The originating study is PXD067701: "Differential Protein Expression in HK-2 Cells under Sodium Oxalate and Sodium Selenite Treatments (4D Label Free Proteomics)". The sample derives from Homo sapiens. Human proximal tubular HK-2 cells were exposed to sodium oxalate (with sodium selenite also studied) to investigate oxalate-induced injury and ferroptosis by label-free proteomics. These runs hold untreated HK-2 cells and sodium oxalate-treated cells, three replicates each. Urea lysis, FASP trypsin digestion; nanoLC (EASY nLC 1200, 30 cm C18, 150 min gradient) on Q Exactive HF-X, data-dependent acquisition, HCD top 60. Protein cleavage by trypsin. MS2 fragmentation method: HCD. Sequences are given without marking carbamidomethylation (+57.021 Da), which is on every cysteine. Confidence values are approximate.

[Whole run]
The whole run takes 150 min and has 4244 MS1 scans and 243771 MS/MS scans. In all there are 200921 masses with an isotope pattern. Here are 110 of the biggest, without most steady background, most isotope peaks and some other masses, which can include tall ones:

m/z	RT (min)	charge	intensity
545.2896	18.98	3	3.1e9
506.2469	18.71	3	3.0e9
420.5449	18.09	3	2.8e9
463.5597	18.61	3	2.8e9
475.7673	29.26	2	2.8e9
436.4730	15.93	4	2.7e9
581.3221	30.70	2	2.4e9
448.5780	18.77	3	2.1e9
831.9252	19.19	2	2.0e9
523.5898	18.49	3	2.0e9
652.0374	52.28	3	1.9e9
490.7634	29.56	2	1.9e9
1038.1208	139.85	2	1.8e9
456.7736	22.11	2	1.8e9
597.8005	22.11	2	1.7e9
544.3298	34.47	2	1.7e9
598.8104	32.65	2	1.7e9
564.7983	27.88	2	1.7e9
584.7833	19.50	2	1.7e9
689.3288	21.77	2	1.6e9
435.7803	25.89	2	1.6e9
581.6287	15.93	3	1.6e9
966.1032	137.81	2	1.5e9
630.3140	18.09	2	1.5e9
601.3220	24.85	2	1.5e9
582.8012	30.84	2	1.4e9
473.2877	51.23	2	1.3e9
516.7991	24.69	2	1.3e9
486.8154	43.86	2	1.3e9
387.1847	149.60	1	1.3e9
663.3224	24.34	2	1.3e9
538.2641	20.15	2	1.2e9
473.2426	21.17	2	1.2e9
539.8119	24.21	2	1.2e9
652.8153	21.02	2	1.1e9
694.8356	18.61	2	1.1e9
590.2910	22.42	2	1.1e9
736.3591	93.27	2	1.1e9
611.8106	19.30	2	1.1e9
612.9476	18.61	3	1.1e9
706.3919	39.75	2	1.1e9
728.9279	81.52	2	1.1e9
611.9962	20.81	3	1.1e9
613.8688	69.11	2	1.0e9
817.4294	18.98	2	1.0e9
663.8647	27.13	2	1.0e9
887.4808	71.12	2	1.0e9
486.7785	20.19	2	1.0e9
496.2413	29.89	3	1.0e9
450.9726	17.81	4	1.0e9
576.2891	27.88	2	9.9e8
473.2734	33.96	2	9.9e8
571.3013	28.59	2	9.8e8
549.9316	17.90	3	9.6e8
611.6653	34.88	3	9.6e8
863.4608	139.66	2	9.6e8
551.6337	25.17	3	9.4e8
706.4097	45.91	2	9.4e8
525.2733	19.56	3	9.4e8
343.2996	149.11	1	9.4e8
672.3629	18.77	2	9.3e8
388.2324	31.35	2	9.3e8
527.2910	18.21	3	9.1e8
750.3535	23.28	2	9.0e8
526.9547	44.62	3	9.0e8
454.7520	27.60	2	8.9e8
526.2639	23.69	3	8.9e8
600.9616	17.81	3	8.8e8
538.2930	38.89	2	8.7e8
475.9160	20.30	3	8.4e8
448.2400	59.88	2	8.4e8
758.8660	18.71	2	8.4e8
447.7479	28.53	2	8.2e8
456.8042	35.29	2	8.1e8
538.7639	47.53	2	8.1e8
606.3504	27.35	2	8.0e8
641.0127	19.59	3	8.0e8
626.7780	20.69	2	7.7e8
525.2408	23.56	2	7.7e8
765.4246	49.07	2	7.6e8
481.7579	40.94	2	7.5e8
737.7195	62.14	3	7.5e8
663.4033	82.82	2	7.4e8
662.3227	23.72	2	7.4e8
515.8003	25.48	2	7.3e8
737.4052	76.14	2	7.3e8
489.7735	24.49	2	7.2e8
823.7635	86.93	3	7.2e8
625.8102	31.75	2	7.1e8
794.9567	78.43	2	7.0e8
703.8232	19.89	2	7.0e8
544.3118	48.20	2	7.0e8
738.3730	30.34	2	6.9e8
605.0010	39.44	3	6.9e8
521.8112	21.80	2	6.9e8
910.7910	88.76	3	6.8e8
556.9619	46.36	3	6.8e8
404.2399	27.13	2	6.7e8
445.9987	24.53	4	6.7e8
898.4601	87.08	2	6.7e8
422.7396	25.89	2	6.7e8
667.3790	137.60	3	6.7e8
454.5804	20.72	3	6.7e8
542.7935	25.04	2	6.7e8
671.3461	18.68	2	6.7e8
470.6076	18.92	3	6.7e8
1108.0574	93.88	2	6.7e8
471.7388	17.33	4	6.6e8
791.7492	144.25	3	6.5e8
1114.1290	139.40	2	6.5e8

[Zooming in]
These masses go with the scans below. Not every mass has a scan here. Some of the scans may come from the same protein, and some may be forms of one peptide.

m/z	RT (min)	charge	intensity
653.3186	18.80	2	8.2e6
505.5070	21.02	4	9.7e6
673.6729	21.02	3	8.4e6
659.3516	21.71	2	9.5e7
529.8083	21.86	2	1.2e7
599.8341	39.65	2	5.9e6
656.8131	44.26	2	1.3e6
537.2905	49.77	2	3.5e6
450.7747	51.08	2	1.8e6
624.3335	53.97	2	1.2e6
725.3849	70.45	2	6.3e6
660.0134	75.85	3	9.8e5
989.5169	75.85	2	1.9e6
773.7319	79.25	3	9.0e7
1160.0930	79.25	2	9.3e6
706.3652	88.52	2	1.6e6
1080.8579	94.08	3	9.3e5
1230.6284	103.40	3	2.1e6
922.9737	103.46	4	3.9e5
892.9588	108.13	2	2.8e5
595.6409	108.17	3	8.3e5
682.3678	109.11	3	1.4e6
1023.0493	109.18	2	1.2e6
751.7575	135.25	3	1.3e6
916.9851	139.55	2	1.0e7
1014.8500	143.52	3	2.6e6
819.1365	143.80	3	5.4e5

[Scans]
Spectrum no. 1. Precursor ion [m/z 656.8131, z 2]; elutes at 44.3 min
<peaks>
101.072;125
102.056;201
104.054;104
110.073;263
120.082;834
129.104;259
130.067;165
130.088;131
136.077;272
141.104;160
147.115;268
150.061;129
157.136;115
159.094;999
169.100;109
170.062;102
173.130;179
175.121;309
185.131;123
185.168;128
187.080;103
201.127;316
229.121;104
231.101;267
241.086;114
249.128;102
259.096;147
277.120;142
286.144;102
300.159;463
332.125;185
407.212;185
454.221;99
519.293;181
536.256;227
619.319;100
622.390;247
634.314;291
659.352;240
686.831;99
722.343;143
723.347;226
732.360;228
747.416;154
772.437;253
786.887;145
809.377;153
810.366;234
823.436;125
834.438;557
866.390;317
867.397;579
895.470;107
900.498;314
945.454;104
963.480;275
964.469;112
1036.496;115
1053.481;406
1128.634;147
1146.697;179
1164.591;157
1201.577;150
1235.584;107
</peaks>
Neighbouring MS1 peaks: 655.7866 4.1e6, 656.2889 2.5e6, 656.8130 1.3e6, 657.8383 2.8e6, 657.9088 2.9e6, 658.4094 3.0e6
Proposed peptides:
1. DSFESLDSLGSR [0.90]
Fragment ions: 102.06 -> immonium E, 120.08 -> immonium F, 175.12 -> y1, 332.13 -> b3-H2O, 519.29 -> y5, 634.31 -> y6, 834.44 -> y8, 963.48 -> y9

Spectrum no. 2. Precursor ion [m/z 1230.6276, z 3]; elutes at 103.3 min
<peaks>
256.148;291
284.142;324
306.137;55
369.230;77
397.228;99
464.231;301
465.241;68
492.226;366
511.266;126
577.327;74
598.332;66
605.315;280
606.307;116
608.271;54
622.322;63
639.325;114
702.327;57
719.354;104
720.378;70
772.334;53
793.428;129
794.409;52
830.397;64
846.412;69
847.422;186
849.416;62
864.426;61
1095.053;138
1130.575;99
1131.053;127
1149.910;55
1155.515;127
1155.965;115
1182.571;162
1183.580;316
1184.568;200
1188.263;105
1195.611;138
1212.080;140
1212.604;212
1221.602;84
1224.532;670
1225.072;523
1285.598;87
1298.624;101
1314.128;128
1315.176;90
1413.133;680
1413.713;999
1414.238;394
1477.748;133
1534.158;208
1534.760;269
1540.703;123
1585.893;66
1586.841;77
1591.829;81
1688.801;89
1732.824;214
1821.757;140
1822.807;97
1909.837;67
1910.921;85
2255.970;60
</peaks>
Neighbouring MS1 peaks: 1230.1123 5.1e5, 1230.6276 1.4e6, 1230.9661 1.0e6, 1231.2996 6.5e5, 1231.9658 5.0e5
Proposed peptides: none found

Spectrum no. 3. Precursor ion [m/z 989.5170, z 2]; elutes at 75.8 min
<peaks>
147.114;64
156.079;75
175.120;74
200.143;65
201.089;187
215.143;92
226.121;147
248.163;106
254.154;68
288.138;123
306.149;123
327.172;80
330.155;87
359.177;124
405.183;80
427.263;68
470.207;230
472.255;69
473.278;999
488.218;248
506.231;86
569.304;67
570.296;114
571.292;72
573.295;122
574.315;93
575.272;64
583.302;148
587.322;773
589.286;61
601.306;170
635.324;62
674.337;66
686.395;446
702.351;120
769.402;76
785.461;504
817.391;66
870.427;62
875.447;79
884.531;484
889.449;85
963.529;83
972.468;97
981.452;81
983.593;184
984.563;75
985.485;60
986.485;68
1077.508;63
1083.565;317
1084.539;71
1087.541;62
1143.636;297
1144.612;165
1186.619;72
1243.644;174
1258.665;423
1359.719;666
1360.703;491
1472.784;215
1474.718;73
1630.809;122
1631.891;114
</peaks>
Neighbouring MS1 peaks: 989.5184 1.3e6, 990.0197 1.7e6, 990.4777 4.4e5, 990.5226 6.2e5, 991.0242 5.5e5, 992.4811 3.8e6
Proposed peptides:
1. EAFGTLTDCVVVVNPQTK [0.99]
Fragment ions: 147.11 -> y1, 201.09 -> b2, 215.14 -> TL internal, 226.12 -> PQ internal, 248.16 -> y2, 288.14 -> FGT-H2O internal, 306.15 -> FGT internal, 327.17 -> PQT internal, 330.16 -> b3-H2O, 359.18 -> CVV internal, 405.18 -> b4, 473.28 -> y4, 488.22 -> b5-H2O, 506.23 -> b5, 569.30 -> y5-H2O, 570.30 -> y5-NH3, 587.32 -> y5, 601.31 -> b6-H2O, 686.40 -> y6, 702.35 -> b7-H2O, 785.46 -> y7, 817.39 -> b8-H2O, 884.53 -> y8, 983.59 -> y9, 1143.64 -> y10, 1258.67 -> y11, 1359.72 -> y12, 1472.78 -> y13

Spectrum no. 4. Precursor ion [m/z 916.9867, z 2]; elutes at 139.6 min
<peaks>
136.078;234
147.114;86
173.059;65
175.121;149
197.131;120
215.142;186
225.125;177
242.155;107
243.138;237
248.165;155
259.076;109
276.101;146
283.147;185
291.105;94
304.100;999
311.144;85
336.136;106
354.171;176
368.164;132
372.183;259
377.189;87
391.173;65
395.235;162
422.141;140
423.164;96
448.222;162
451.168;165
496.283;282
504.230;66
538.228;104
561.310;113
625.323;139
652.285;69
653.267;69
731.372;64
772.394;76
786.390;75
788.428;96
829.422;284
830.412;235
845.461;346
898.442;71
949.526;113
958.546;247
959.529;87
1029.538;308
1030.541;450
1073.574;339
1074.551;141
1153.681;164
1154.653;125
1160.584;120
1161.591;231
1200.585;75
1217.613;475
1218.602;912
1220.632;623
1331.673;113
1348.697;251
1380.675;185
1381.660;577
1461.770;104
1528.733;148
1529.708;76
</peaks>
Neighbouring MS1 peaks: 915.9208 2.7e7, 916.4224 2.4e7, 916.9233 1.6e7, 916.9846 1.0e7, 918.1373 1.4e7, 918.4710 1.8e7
Proposed peptides:
1. ELELQFDLGNLLASDR [0.99]
Fragment ions: 175.12 -> y1, 215.14 -> a2, 225.13 -> b2-H2O, 243.14 -> b2, 354.17 -> b3-H2O, 372.18 -> b3, 377.19 -> y3, 448.22 -> y4, 561.31 -> y5, 788.43 -> y7, 845.46 -> y8, 958.55 -> y9, 1073.57 -> y10, 1220.63 -> y11, 1331.67 -> y12-NH3, 1348.70 -> y12, 1461.77 -> y13

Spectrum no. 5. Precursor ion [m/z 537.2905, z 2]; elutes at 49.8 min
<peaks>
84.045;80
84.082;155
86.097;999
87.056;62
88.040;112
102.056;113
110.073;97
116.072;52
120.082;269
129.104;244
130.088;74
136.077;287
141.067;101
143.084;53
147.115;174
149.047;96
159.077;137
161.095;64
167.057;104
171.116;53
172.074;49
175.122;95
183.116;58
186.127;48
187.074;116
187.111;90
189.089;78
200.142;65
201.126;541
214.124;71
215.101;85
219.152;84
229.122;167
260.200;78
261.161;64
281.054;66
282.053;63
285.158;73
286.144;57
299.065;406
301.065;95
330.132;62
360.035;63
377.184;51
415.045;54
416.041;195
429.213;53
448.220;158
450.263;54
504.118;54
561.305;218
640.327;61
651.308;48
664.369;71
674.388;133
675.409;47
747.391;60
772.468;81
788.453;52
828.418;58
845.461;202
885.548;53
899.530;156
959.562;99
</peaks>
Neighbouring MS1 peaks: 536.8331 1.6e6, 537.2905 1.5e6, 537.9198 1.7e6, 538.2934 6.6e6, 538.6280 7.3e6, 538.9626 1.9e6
Relative to scan 4, the neutral mass is about 759.39 Da lighter. Recurring here: that scan's y1, y3, y4, y5 and y8.
Proposed peptides:
1. DLGNLLASDR [0.99]
Fragment ions: 86.10 -> immonium L/I, 87.06 -> immonium N, 88.04 -> a1, 175.12 -> y1, 201.13 -> a2, 229.12 -> b2, 285.16 -> LGN internal, 286.14 -> b3, 377.18 -> y3, 448.22 -> y4, 561.31 -> y5, 674.39 -> y6, 828.42 -> y8-NH3, 845.46 -> y8

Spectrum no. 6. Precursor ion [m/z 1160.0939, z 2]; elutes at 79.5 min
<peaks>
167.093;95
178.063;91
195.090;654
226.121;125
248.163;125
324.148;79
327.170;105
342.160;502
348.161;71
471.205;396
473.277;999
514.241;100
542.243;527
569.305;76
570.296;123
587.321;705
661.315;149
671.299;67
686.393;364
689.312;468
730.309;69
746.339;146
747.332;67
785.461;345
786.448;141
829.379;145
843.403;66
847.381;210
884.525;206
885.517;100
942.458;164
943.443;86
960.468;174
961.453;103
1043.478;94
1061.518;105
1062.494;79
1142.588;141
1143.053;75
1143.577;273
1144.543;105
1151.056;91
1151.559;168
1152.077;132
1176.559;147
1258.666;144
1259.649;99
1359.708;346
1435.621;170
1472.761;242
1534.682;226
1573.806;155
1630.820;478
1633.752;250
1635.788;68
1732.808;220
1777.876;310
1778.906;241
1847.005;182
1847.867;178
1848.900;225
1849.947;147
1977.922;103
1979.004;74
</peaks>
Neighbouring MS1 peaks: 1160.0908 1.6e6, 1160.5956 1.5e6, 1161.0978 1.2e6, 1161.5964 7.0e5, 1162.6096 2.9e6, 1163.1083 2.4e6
Compared with scan 3, the neutral mass is about 341.15 Da heavier. The peaks in common include scan 3's y2, y4, y5, y6, y7, y8, y11 and y12. Moved by the same mass: scan 3's b2 to 542.24 (b5 here), b4 to 746.34 (b7 here), b5 to 847.38 (b8 here).
Proposed peptides:
1. GHFEAFGTLTDCVVVVNPQTK [0.99]
Fragment ions: 167.09 -> a2, 195.09 -> b2, 226.12 -> PQ internal, 248.16 -> y2, 324.15 -> b3-H2O, 327.17 -> PQT internal, 342.16 -> b3, 348.16 -> FEA internal, 471.21 -> b4, 473.28 -> y4, 542.24 -> b5, 569.31 -> y5-H2O, 570.30 -> y5-NH3, 587.32 -> y5, 661.32 -> a6, 671.30 -> b6-H2O, 686.39 -> y6, 689.31 -> b6, 746.34 -> b7, 785.46 -> y7, 829.38 -> b8-H2O, 847.38 -> b8, 884.53 -> y8, 942.46 -> b9-H2O, 960.47 -> b9, 1061.52 -> b10, 1151.56 -> precursor-NH3^2, 1176.56 -> b11, 1258.67 -> y11, 1359.71 -> y12

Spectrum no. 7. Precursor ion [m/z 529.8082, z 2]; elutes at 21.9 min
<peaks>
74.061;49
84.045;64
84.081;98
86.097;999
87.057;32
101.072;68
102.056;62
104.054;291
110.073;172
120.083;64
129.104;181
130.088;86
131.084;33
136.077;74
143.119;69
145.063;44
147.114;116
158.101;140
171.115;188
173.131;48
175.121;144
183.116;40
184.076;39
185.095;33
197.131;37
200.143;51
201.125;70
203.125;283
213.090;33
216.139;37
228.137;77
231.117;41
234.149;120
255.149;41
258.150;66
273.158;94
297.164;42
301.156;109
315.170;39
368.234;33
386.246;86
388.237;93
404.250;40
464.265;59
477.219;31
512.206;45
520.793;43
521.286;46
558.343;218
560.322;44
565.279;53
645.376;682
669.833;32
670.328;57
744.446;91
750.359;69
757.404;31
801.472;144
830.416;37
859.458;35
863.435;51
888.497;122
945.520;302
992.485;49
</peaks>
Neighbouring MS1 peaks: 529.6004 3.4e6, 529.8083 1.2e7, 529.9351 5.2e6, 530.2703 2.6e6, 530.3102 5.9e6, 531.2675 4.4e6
Proposed peptides:
1. IGSGVSGLAAAR [0.99]
Fragment ions: 86.10 -> immonium L/I, 143.12 -> a2, 145.06 -> GS internal, 171.12 -> b2, 175.12 -> y1, 258.15 -> b3, 297.16 -> b4-H2O, 301.16 -> GSGV internal, 315.17 -> b4, 388.24 -> y4, 464.27 -> y11-H2O^2, 521.29 -> precursor-NH3^2, 558.34 -> y6, 645.38 -> y7, 744.45 -> y8, 801.47 -> y9, 888.50 -> y10, 945.52 -> y11

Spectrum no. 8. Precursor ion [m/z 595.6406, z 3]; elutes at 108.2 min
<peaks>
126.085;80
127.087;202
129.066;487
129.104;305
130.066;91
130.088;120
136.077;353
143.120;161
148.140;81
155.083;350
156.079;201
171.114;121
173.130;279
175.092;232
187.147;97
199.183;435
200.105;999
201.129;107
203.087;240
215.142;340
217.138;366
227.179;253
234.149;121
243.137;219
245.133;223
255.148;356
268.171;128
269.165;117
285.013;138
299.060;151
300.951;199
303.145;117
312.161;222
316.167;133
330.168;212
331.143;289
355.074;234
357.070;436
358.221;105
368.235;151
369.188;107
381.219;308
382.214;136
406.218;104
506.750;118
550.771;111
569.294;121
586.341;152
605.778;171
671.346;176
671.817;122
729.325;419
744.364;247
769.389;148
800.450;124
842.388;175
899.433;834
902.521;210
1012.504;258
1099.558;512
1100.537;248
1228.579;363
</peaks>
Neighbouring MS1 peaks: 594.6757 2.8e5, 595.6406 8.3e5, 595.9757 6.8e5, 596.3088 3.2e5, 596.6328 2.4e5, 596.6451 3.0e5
Proposed peptides:
1. GAAMIIESLGLCYHLH [0.99]
Fragment ions: 129.07 -> b2, 136.08 -> immonium Y, 156.08 -> y1, 200.11 -> b3, 269.17 -> y2, 330.17 -> IES internal, 331.14 -> b4, 358.22 -> MII internal, 406.22 -> y3, 506.75 -> y8^2, 569.29 -> y4, 605.78 -> y10-H2O^2, 671.35 -> y11^2, 729.33 -> y5, 842.39 -> y6, 899.43 -> y7, 1012.50 -> y8, 1099.56 -> y9, 1228.58 -> y10

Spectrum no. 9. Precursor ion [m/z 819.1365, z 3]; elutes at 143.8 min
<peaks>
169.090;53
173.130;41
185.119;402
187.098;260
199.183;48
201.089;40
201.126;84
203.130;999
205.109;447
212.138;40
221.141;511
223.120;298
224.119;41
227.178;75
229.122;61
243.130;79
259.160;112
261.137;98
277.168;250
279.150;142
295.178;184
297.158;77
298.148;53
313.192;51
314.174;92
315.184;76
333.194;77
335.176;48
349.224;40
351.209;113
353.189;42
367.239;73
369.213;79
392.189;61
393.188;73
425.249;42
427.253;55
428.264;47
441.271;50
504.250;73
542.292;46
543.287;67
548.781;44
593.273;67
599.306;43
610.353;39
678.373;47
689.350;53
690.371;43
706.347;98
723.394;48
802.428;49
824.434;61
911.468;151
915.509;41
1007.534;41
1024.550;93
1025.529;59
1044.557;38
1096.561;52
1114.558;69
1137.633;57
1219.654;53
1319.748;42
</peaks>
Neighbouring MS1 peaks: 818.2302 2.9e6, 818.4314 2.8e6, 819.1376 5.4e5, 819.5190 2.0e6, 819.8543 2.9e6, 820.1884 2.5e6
Proposed peptides:
1. EAELSLLLHNVVLLSTNYLGTR [0.90]
Fragment ions: 201.09 -> b2, 315.18 -> y3-H2O, 333.19 -> y3, 353.19 -> y6-H2O^2, 428.26 -> y4-H2O, 723.39 -> y6, 824.43 -> y7, 911.47 -> y8, 915.51 -> b17-NH3^2, 1007.53 -> y9-NH3, 1024.55 -> y9, 1137.63 -> y10

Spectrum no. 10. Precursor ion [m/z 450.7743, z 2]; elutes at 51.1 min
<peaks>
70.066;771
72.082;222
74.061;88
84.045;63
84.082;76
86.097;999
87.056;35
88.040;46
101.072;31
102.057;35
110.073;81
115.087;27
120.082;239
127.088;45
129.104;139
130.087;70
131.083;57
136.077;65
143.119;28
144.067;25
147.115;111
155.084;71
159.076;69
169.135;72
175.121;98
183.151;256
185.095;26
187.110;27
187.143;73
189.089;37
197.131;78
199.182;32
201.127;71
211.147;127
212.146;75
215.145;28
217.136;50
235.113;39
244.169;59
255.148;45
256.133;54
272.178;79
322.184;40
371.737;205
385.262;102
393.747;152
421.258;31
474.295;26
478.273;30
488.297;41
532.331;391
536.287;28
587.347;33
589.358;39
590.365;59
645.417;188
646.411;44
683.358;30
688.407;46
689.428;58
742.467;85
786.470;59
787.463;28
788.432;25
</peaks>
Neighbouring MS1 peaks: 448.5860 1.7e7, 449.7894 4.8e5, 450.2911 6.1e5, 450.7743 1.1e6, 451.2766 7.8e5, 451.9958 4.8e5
Proposed peptides:
1. TGPLFLPR [0.98]
Fragment ions: 70.07 -> immonium P, 74.06 -> a1, 86.10 -> immonium L/I, 120.08 -> immonium F, 127.09 -> GP-CO internal, 131.08 -> a2, 155.08 -> GP internal, 159.08 -> b2, 175.12 -> y1, 183.15 -> PL-CO internal, 211.15 -> PL internal, 255.15 -> y2-NH3, 256.13 -> b3, 272.18 -> y2, 371.74 -> y6^2, 385.26 -> y3, 532.33 -> y4, 645.42 -> y5, 742.47 -> y6

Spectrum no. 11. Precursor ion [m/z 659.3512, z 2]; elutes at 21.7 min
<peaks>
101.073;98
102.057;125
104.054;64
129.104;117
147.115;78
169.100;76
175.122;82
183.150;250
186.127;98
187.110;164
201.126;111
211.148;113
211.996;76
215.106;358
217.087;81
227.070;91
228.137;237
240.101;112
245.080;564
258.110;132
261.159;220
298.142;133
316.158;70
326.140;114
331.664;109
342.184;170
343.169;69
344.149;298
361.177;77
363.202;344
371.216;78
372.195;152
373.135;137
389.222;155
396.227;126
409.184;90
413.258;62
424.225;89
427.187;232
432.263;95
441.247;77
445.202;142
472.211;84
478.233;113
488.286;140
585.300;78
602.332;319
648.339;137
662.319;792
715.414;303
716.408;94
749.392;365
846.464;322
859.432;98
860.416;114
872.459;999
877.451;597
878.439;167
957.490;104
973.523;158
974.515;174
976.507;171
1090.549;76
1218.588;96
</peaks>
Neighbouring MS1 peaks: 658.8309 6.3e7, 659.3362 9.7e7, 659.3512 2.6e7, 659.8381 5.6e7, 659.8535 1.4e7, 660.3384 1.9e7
Proposed peptides:
1. GGLNVQTSESGLR [0.99]
Fragment ions: 101.07 -> immonium Q, 102.06 -> immonium E, 175.12 -> y1, 228.14 -> b3, 316.16 -> y6-NH3^2, 342.18 -> b4, 413.26 -> a5, 424.23 -> b5-NH3, 432.26 -> y4, 441.25 -> b5, 602.33 -> y11^2, 648.34 -> y6, 749.39 -> y7, 859.43 -> y8-H2O, 860.42 -> y8-NH3, 877.45 -> y8, 976.51 -> y9, 1090.55 -> y10

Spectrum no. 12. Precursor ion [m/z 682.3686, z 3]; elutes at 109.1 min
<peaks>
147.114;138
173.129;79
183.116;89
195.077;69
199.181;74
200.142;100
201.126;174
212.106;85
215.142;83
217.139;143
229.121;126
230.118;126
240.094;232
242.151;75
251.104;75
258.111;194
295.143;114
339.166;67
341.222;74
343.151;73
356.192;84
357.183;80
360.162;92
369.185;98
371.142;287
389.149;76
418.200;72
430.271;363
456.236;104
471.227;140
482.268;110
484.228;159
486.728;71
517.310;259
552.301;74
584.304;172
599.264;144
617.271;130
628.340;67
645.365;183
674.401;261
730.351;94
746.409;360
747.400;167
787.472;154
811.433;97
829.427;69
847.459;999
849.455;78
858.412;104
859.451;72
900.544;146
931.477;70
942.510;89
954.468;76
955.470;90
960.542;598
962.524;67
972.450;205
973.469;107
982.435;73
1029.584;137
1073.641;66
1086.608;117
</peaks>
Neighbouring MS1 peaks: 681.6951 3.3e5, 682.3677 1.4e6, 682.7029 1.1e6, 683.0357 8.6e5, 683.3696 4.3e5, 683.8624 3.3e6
Proposed peptides:
1. EQMIDLQNLLTTQSPSVK [0.99]
Fragment ions: 147.11 -> y1, 201.13 -> ID-CO internal, 215.14 -> LT internal, 229.12 -> ID internal, 230.12 -> a2, 242.15 -> LQ internal, 258.11 -> b2, 341.22 -> NLL internal, 357.18 -> DLQ internal, 360.16 -> MID internal, 371.14 -> b3-H2O, 389.15 -> b3, 418.20 -> TTQS internal, 430.27 -> y4, 471.23 -> DLQN internal, 484.23 -> b4-H2O, 517.31 -> y5, 599.26 -> b5-H2O, 617.27 -> b5, 628.34 -> y6-NH3, 645.37 -> y6, 730.35 -> b6, 746.41 -> y7, 847.46 -> y8, 858.41 -> b7, 960.54 -> y9, 972.45 -> b8, 1073.64 -> y10

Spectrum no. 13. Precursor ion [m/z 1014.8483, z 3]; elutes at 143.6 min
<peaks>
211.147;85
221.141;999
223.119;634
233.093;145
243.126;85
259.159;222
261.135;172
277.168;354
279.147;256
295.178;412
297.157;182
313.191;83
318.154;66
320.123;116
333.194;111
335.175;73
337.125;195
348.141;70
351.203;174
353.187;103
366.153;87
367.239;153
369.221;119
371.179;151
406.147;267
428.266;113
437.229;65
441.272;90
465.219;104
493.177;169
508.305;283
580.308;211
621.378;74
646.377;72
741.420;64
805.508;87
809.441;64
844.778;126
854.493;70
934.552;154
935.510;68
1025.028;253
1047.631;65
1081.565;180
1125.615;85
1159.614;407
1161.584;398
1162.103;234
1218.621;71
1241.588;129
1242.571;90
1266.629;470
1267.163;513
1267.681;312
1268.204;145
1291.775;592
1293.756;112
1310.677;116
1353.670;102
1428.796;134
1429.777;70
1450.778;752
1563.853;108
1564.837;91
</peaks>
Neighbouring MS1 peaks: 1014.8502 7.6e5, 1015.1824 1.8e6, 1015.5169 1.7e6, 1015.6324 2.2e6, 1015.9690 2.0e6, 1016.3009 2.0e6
Proposed peptides:
1. [Acetyl]-MYSSPLCLTQDEFHPFIEALLPHVR [0.90]
Fragment ions: 337.13 -> b2, 406.15 -> b3-H2O, 493.18 -> b4-H2O, 508.31 -> y4, 621.38 -> y5, 646.38 -> y11^2, 805.51 -> y7, 934.55 -> y8, 1025.03 -> y17^2, 1047.63 -> y9, 1081.57 -> y18^2, 1161.58 -> y19^2, 1291.78 -> y11, 1353.67 -> y23^2, 1428.80 -> y12

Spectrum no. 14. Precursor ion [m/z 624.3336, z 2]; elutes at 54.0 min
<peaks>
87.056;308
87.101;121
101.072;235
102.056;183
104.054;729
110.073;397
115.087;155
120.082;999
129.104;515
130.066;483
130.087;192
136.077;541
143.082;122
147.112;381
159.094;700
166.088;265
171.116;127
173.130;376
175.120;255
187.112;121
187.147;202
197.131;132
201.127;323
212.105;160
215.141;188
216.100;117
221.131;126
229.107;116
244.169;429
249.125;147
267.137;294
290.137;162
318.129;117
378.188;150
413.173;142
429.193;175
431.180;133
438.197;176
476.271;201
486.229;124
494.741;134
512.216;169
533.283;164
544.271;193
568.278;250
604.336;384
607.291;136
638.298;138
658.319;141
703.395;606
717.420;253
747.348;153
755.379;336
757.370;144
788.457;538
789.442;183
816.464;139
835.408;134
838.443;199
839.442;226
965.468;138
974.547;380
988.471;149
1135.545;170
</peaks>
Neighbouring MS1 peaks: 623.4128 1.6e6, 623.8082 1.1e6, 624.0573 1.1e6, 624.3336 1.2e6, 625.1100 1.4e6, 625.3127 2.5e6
Proposed peptides:
1. AAMWALQTVEK [0.99]
Fragment ions: 101.07 -> immonium Q, 102.06 -> immonium E, 104.05 -> immonium M, 115.09 -> a2, 129.10 -> y1-H2O, 130.09 -> y1-NH3, 143.08 -> b2, 147.11 -> y1, 159.09 -> immonium W, 476.27 -> y4, 604.34 -> y5, 717.42 -> y6, 788.46 -> y7, 974.55 -> y8

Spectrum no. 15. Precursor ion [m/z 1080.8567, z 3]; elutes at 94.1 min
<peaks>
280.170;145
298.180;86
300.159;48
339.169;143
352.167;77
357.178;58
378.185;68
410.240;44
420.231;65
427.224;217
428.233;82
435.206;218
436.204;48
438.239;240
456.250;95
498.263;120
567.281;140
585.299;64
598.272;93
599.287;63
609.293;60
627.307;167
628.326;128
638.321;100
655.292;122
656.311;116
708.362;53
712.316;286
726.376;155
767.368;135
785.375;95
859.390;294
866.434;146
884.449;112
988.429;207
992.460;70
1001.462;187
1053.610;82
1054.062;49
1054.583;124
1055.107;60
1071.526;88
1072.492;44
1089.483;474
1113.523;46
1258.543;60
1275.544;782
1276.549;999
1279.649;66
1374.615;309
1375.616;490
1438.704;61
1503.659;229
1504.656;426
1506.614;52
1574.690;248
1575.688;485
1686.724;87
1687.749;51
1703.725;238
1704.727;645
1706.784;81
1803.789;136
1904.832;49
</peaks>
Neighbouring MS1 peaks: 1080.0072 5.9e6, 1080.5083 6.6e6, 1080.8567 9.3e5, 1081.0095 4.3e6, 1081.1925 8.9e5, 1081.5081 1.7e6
Proposed peptides:
1. FGFVTYSNVEEADAAMAASPHAVDGNTVELK [0.45]
2. something unlisted [0.55]
Fragment ions: 352.17 -> b3, 1089.48 -> b21-H2O^2, 1113.52 -> y22^2, 1279.65 -> y12, 1803.79 -> b17

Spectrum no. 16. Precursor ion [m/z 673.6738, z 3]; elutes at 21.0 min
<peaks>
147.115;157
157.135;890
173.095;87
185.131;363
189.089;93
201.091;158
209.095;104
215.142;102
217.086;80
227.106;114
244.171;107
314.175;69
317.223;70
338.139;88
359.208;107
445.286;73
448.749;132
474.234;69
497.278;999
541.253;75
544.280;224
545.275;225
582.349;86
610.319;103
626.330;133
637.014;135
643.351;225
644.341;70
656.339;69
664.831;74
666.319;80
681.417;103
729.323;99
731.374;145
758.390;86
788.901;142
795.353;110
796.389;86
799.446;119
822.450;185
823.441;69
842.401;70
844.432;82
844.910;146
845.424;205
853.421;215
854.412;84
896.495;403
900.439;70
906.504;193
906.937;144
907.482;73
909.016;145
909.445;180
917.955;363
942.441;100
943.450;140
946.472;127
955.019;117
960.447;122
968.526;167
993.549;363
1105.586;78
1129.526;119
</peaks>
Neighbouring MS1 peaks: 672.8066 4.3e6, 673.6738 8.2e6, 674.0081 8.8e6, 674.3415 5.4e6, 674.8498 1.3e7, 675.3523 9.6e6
Proposed peptides:
1. ALEEDIENHATDVHQAVK [0.99]
Fragment ions: 147.12 -> y1, 157.14 -> a2, 185.13 -> b2, 314.18 -> b3, 317.22 -> y3, 445.29 -> y4, 582.35 -> y5, 610.32 -> y11^2, 681.42 -> y6, 788.90 -> y14^2, 844.91 -> y15-NH3^2, 853.42 -> y15^2, 917.96 -> y16^2, 968.53 -> y9, 1105.59 -> y10

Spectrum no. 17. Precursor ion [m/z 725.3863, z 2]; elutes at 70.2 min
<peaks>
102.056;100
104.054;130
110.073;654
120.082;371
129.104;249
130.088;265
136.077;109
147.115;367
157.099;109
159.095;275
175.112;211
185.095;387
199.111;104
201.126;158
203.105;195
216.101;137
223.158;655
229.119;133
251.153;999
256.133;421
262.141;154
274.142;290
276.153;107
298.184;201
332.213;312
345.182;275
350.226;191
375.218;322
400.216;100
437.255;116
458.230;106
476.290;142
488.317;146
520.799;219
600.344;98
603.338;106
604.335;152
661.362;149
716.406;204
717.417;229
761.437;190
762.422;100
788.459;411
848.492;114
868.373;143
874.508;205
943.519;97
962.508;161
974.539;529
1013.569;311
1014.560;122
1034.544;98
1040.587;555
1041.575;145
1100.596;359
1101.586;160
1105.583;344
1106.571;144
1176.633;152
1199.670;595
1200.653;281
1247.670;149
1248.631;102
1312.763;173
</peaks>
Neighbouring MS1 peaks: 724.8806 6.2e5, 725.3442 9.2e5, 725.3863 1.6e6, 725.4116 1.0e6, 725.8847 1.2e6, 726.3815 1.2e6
Compared with scan 14, the neutral mass is about 202.11 Da heavier. The peaks in common include scan 14's y1, y5, y6, y7 and y8. Shifted by that mass: scan 14's b2 to 345.18 (b4 here).
Proposed peptides:
1. TTAAMWALQTVEK [0.99]
Fragment ions: 102.06 -> immonium E, 104.05 -> immonium M, 129.10 -> y1-H2O, 130.09 -> y1-NH3, 147.12 -> y1, 159.10 -> immonium W, 175.11 -> a2, 185.10 -> b2-H2O, 203.11 -> b2, 256.13 -> b3-H2O, 274.14 -> b3, 276.15 -> y2, 345.18 -> b4, 458.23 -> QTVE internal, 604.34 -> y5, 717.42 -> y6, 788.46 -> y7, 974.54 -> y8, 1105.58 -> y9, 1176.63 -> y10, 1247.67 -> y11
Further peaks fit a co-eluting peptide: HLVSPEALDLLDK [z=2] - 251.15 -> b2, 262.14 -> y2, 437.26 -> b4, 603.34 -> y5, 962.51 -> b9, 1100.60 -> y10, 1199.67 -> y11

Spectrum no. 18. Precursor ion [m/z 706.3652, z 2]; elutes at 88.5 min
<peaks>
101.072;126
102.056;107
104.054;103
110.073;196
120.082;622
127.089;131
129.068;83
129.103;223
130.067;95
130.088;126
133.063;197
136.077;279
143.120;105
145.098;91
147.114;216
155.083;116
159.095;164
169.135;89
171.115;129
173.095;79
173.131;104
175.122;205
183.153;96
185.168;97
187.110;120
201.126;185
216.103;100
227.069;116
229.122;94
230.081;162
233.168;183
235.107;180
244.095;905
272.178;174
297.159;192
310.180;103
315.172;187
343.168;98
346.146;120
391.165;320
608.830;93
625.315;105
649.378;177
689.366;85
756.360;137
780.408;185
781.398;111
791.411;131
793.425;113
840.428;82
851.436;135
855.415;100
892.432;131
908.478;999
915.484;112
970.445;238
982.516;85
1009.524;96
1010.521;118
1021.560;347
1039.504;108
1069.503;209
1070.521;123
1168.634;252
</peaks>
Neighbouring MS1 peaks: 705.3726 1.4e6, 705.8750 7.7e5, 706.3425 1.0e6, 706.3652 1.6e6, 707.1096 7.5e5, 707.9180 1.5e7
Proposed peptides:
1. DQFLGAMYTLPR [0.99]
Fragment ions: 101.07 -> immonium Q, 104.05 -> immonium M, 120.08 -> immonium F, 129.07 -> GA internal, 136.08 -> immonium Y, 143.12 -> LG-CO internal, 171.12 -> LG internal, 175.12 -> y1, 216.10 -> a2, 227.07 -> b2-NH3, 244.10 -> b2, 272.18 -> y2, 391.17 -> b3, 649.38 -> y5, 780.41 -> y6, 851.44 -> y7, 908.48 -> y8, 1021.56 -> y9, 1168.63 -> y10

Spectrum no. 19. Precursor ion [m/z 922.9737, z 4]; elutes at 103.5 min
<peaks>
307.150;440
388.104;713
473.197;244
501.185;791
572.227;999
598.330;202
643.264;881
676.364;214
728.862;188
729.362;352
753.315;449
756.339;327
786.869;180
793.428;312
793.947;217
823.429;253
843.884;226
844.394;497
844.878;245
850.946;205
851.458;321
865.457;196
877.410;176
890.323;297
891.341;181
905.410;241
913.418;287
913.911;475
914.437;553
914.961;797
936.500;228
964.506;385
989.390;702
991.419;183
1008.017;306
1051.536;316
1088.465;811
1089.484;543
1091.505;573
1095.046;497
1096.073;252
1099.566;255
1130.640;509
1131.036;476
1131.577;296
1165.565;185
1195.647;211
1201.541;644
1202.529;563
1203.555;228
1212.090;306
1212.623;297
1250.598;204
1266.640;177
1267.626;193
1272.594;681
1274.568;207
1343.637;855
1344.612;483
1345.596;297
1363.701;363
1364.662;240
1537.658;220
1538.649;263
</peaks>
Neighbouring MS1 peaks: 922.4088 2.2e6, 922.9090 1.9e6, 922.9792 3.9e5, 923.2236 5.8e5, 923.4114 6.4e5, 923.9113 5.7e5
Proposed peptides:
1. QPPWLNQPTGFYASSSVQDFSRPPPQLVSTSNR [0.90]
Fragment ions: 598.33 -> y11^2, 676.36 -> y12^2, 793.43 -> y14^2, 850.95 -> y15^2, 914.96 -> y16^2, 964.51 -> y17^2, 1008.02 -> y18^2, 1051.54 -> y19^2, 1095.05 -> y20^2, 1195.65 -> y11, 1212.09 -> y22^2, 1266.64 -> b11, 1364.66 -> y25^2

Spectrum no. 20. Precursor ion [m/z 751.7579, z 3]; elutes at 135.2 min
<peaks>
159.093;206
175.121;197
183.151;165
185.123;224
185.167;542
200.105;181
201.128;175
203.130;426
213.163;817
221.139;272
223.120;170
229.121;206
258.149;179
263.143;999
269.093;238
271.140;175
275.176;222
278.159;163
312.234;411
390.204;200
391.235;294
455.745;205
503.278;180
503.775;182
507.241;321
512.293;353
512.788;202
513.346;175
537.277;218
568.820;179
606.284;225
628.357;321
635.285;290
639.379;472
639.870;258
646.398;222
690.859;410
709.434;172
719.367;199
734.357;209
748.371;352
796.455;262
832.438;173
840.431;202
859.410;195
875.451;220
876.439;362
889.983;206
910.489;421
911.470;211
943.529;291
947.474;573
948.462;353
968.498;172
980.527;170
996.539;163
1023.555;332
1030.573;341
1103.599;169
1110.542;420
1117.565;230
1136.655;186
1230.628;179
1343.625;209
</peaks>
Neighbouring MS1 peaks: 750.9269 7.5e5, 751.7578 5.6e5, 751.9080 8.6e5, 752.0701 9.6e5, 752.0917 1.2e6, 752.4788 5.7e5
Proposed peptides:
1. EKRPEAAQLLEDVQAALKPF [0.90]
Fragment ions: 258.15 -> b2, 263.14 -> y2, 271.14 -> AAQ internal, 391.24 -> y3, 455.75 -> b8^2, 503.28 -> b9-H2O^2, 503.78 -> b9-NH3^2, 512.29 -> b9^2, 568.82 -> b10^2, 646.40 -> y6, 690.86 -> b12^2, 875.45 -> b16^2, 910.49 -> b8, 1023.56 -> b9, 1136.66 -> b10

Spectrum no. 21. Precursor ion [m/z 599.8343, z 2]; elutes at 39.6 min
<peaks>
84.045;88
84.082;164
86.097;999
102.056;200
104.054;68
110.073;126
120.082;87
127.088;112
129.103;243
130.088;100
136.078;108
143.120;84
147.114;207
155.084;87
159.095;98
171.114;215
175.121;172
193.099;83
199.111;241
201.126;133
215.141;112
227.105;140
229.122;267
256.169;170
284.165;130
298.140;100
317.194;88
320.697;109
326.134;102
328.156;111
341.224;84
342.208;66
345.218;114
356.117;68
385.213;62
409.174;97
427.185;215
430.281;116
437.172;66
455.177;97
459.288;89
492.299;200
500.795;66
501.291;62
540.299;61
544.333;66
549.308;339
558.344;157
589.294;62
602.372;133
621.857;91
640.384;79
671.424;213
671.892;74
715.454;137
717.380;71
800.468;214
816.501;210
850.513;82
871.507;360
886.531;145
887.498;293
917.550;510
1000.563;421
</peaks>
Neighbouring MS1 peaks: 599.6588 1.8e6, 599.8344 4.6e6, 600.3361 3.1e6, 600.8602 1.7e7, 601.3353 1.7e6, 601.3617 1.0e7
Proposed peptides:
1. TPEAELQALAR [0.99]
Fragment ions: 84.05 -> immonium E-H2O, 86.10 -> immonium L/I, 102.06 -> immonium E, 171.11 -> a2, 175.12 -> y1, 199.11 -> b2, 256.17 -> ALA internal, 328.16 -> b3, 427.19 -> PEAE internal, 430.28 -> y4, 540.30 -> y10-H2O^2, 549.31 -> y10^2, 558.34 -> y5, 671.42 -> y6, 800.47 -> y7, 871.51 -> y8, 1000.56 -> y9

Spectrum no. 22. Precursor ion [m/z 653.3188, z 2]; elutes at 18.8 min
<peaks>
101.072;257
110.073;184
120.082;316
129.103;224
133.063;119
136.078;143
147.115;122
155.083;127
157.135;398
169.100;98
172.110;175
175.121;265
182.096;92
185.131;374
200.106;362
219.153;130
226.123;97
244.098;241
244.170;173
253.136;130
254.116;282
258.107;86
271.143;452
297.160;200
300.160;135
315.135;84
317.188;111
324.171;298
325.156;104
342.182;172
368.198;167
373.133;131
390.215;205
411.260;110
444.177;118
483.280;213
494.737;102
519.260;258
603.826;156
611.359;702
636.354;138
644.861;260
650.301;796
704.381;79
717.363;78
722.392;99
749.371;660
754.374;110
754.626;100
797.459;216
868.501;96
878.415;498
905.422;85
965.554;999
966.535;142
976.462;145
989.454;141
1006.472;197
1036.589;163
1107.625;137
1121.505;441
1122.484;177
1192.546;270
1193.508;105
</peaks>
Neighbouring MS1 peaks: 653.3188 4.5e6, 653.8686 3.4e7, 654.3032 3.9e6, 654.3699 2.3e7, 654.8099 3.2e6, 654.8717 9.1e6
Proposed peptides:
1. IADQEVMETNR [0.99]
Fragment ions: 101.07 -> immonium Q, 157.14 -> a2, 175.12 -> y1, 185.13 -> b2, 300.16 -> b3, 315.14 -> ADQ internal, 390.22 -> y3, 444.18 -> ADQE internal, 494.74 -> y8-H2O^2, 519.26 -> y4, 650.30 -> y5, 749.37 -> y6, 878.42 -> y7, 989.45 -> y8-NH3, 1006.47 -> y8, 1121.51 -> y9, 1192.55 -> y10

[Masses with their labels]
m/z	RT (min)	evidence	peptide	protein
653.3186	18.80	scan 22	IADQEVMETNR	PNN
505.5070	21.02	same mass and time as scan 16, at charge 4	ALEEDIENHATDVHQAVK	MACF1 (or a close relative)
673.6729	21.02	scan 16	ALEEDIENHATDVHQAVK	MACF1 (or a close relative)
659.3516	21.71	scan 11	GGLNVQTSESGLR	HNRNPA0
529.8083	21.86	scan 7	IGSGVSGLAAAR	KDM1A
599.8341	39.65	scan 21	TPEAELQALAR	RRS1
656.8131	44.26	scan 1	DSFESLDSLGSR	LMO7
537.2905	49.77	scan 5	DLGNLLASDR	RRS1
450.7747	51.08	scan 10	TGPLFLPR	ENDOG
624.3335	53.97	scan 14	AAMWALQTVEK	TMEM205
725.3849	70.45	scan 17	TTAAMWALQTVEK	TMEM205
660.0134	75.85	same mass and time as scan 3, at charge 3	EAFGTLTDCVVVVNPQTK	HNRNPA0
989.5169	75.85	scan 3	EAFGTLTDCVVVVNPQTK	HNRNPA0
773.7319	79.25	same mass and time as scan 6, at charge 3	GHFEAFGTLTDCVVVVNPQTK	HNRNPA0
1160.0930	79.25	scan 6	GHFEAFGTLTDCVVVVNPQTK	HNRNPA0
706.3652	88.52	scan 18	DQFLGAMYTLPR	KDM1A
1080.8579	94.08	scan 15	FGFVTYSNVEEADAAMAASPHAVDGNTVELK (only a guess)	HNRNPA0, if the peptide is right
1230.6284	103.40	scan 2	unknown	-
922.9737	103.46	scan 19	QPPWLNQPTGFYASSSVQDFSRPPPQLVSTSNR	LMO7
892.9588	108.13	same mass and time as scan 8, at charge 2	GAAMIIESLGLCYHLH	LMO7
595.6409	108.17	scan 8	GAAMIIESLGLCYHLH	LMO7
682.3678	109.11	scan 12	EQMIDLQNLLTTQSPSVK	UTP14A
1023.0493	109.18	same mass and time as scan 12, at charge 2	EQMIDLQNLLTTQSPSVK	UTP14A
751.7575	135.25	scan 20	EKRPEAAQLLEDVQAALKPF	CARS1
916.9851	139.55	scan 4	ELELQFDLGNLLASDR	RRS1
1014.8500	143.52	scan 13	[Acetyl]-MYSSPLCLTQDEFHPFIEALLPHVR	NFIC
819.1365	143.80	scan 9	EAELSLLLHNVVLLSTNYLGTR	LETMD1

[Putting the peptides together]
- Scans 1, 8 and 19: 3 peptides of LIM domain only protein 7 (LMO7, Q8WWI1). These scans cover residues 245-256, 1524-1556 and 1624-1639 of its 1683 residues.
- Scans 3, 6 and 11: 3 peptides of Heterogeneous nuclear ribonucleoprotein A0 (HNRNPA0, Q13151). These scans cover residues 12-45 of its 305 residues. Scan 15 may belong here too.
- Scans 4, 5 and 21: 3 peptides of Ribosome biogenesis regulatory protein homolog (RRS1, Q15050). These scans cover residues 29-44 and 56-66 of its 365 residues.
- Scans 7 and 18: 2 peptides of Lysine-specific histone demethylase 1A (KDM1A, O60341). These scans cover residues 284-295 and 827-838 of its 852 residues.
- Scans 14 and 17: 2 peptides of Transmembrane protein 205 (TMEM205, Q6UW68). These scans cover residues 110-122 of its 189 residues.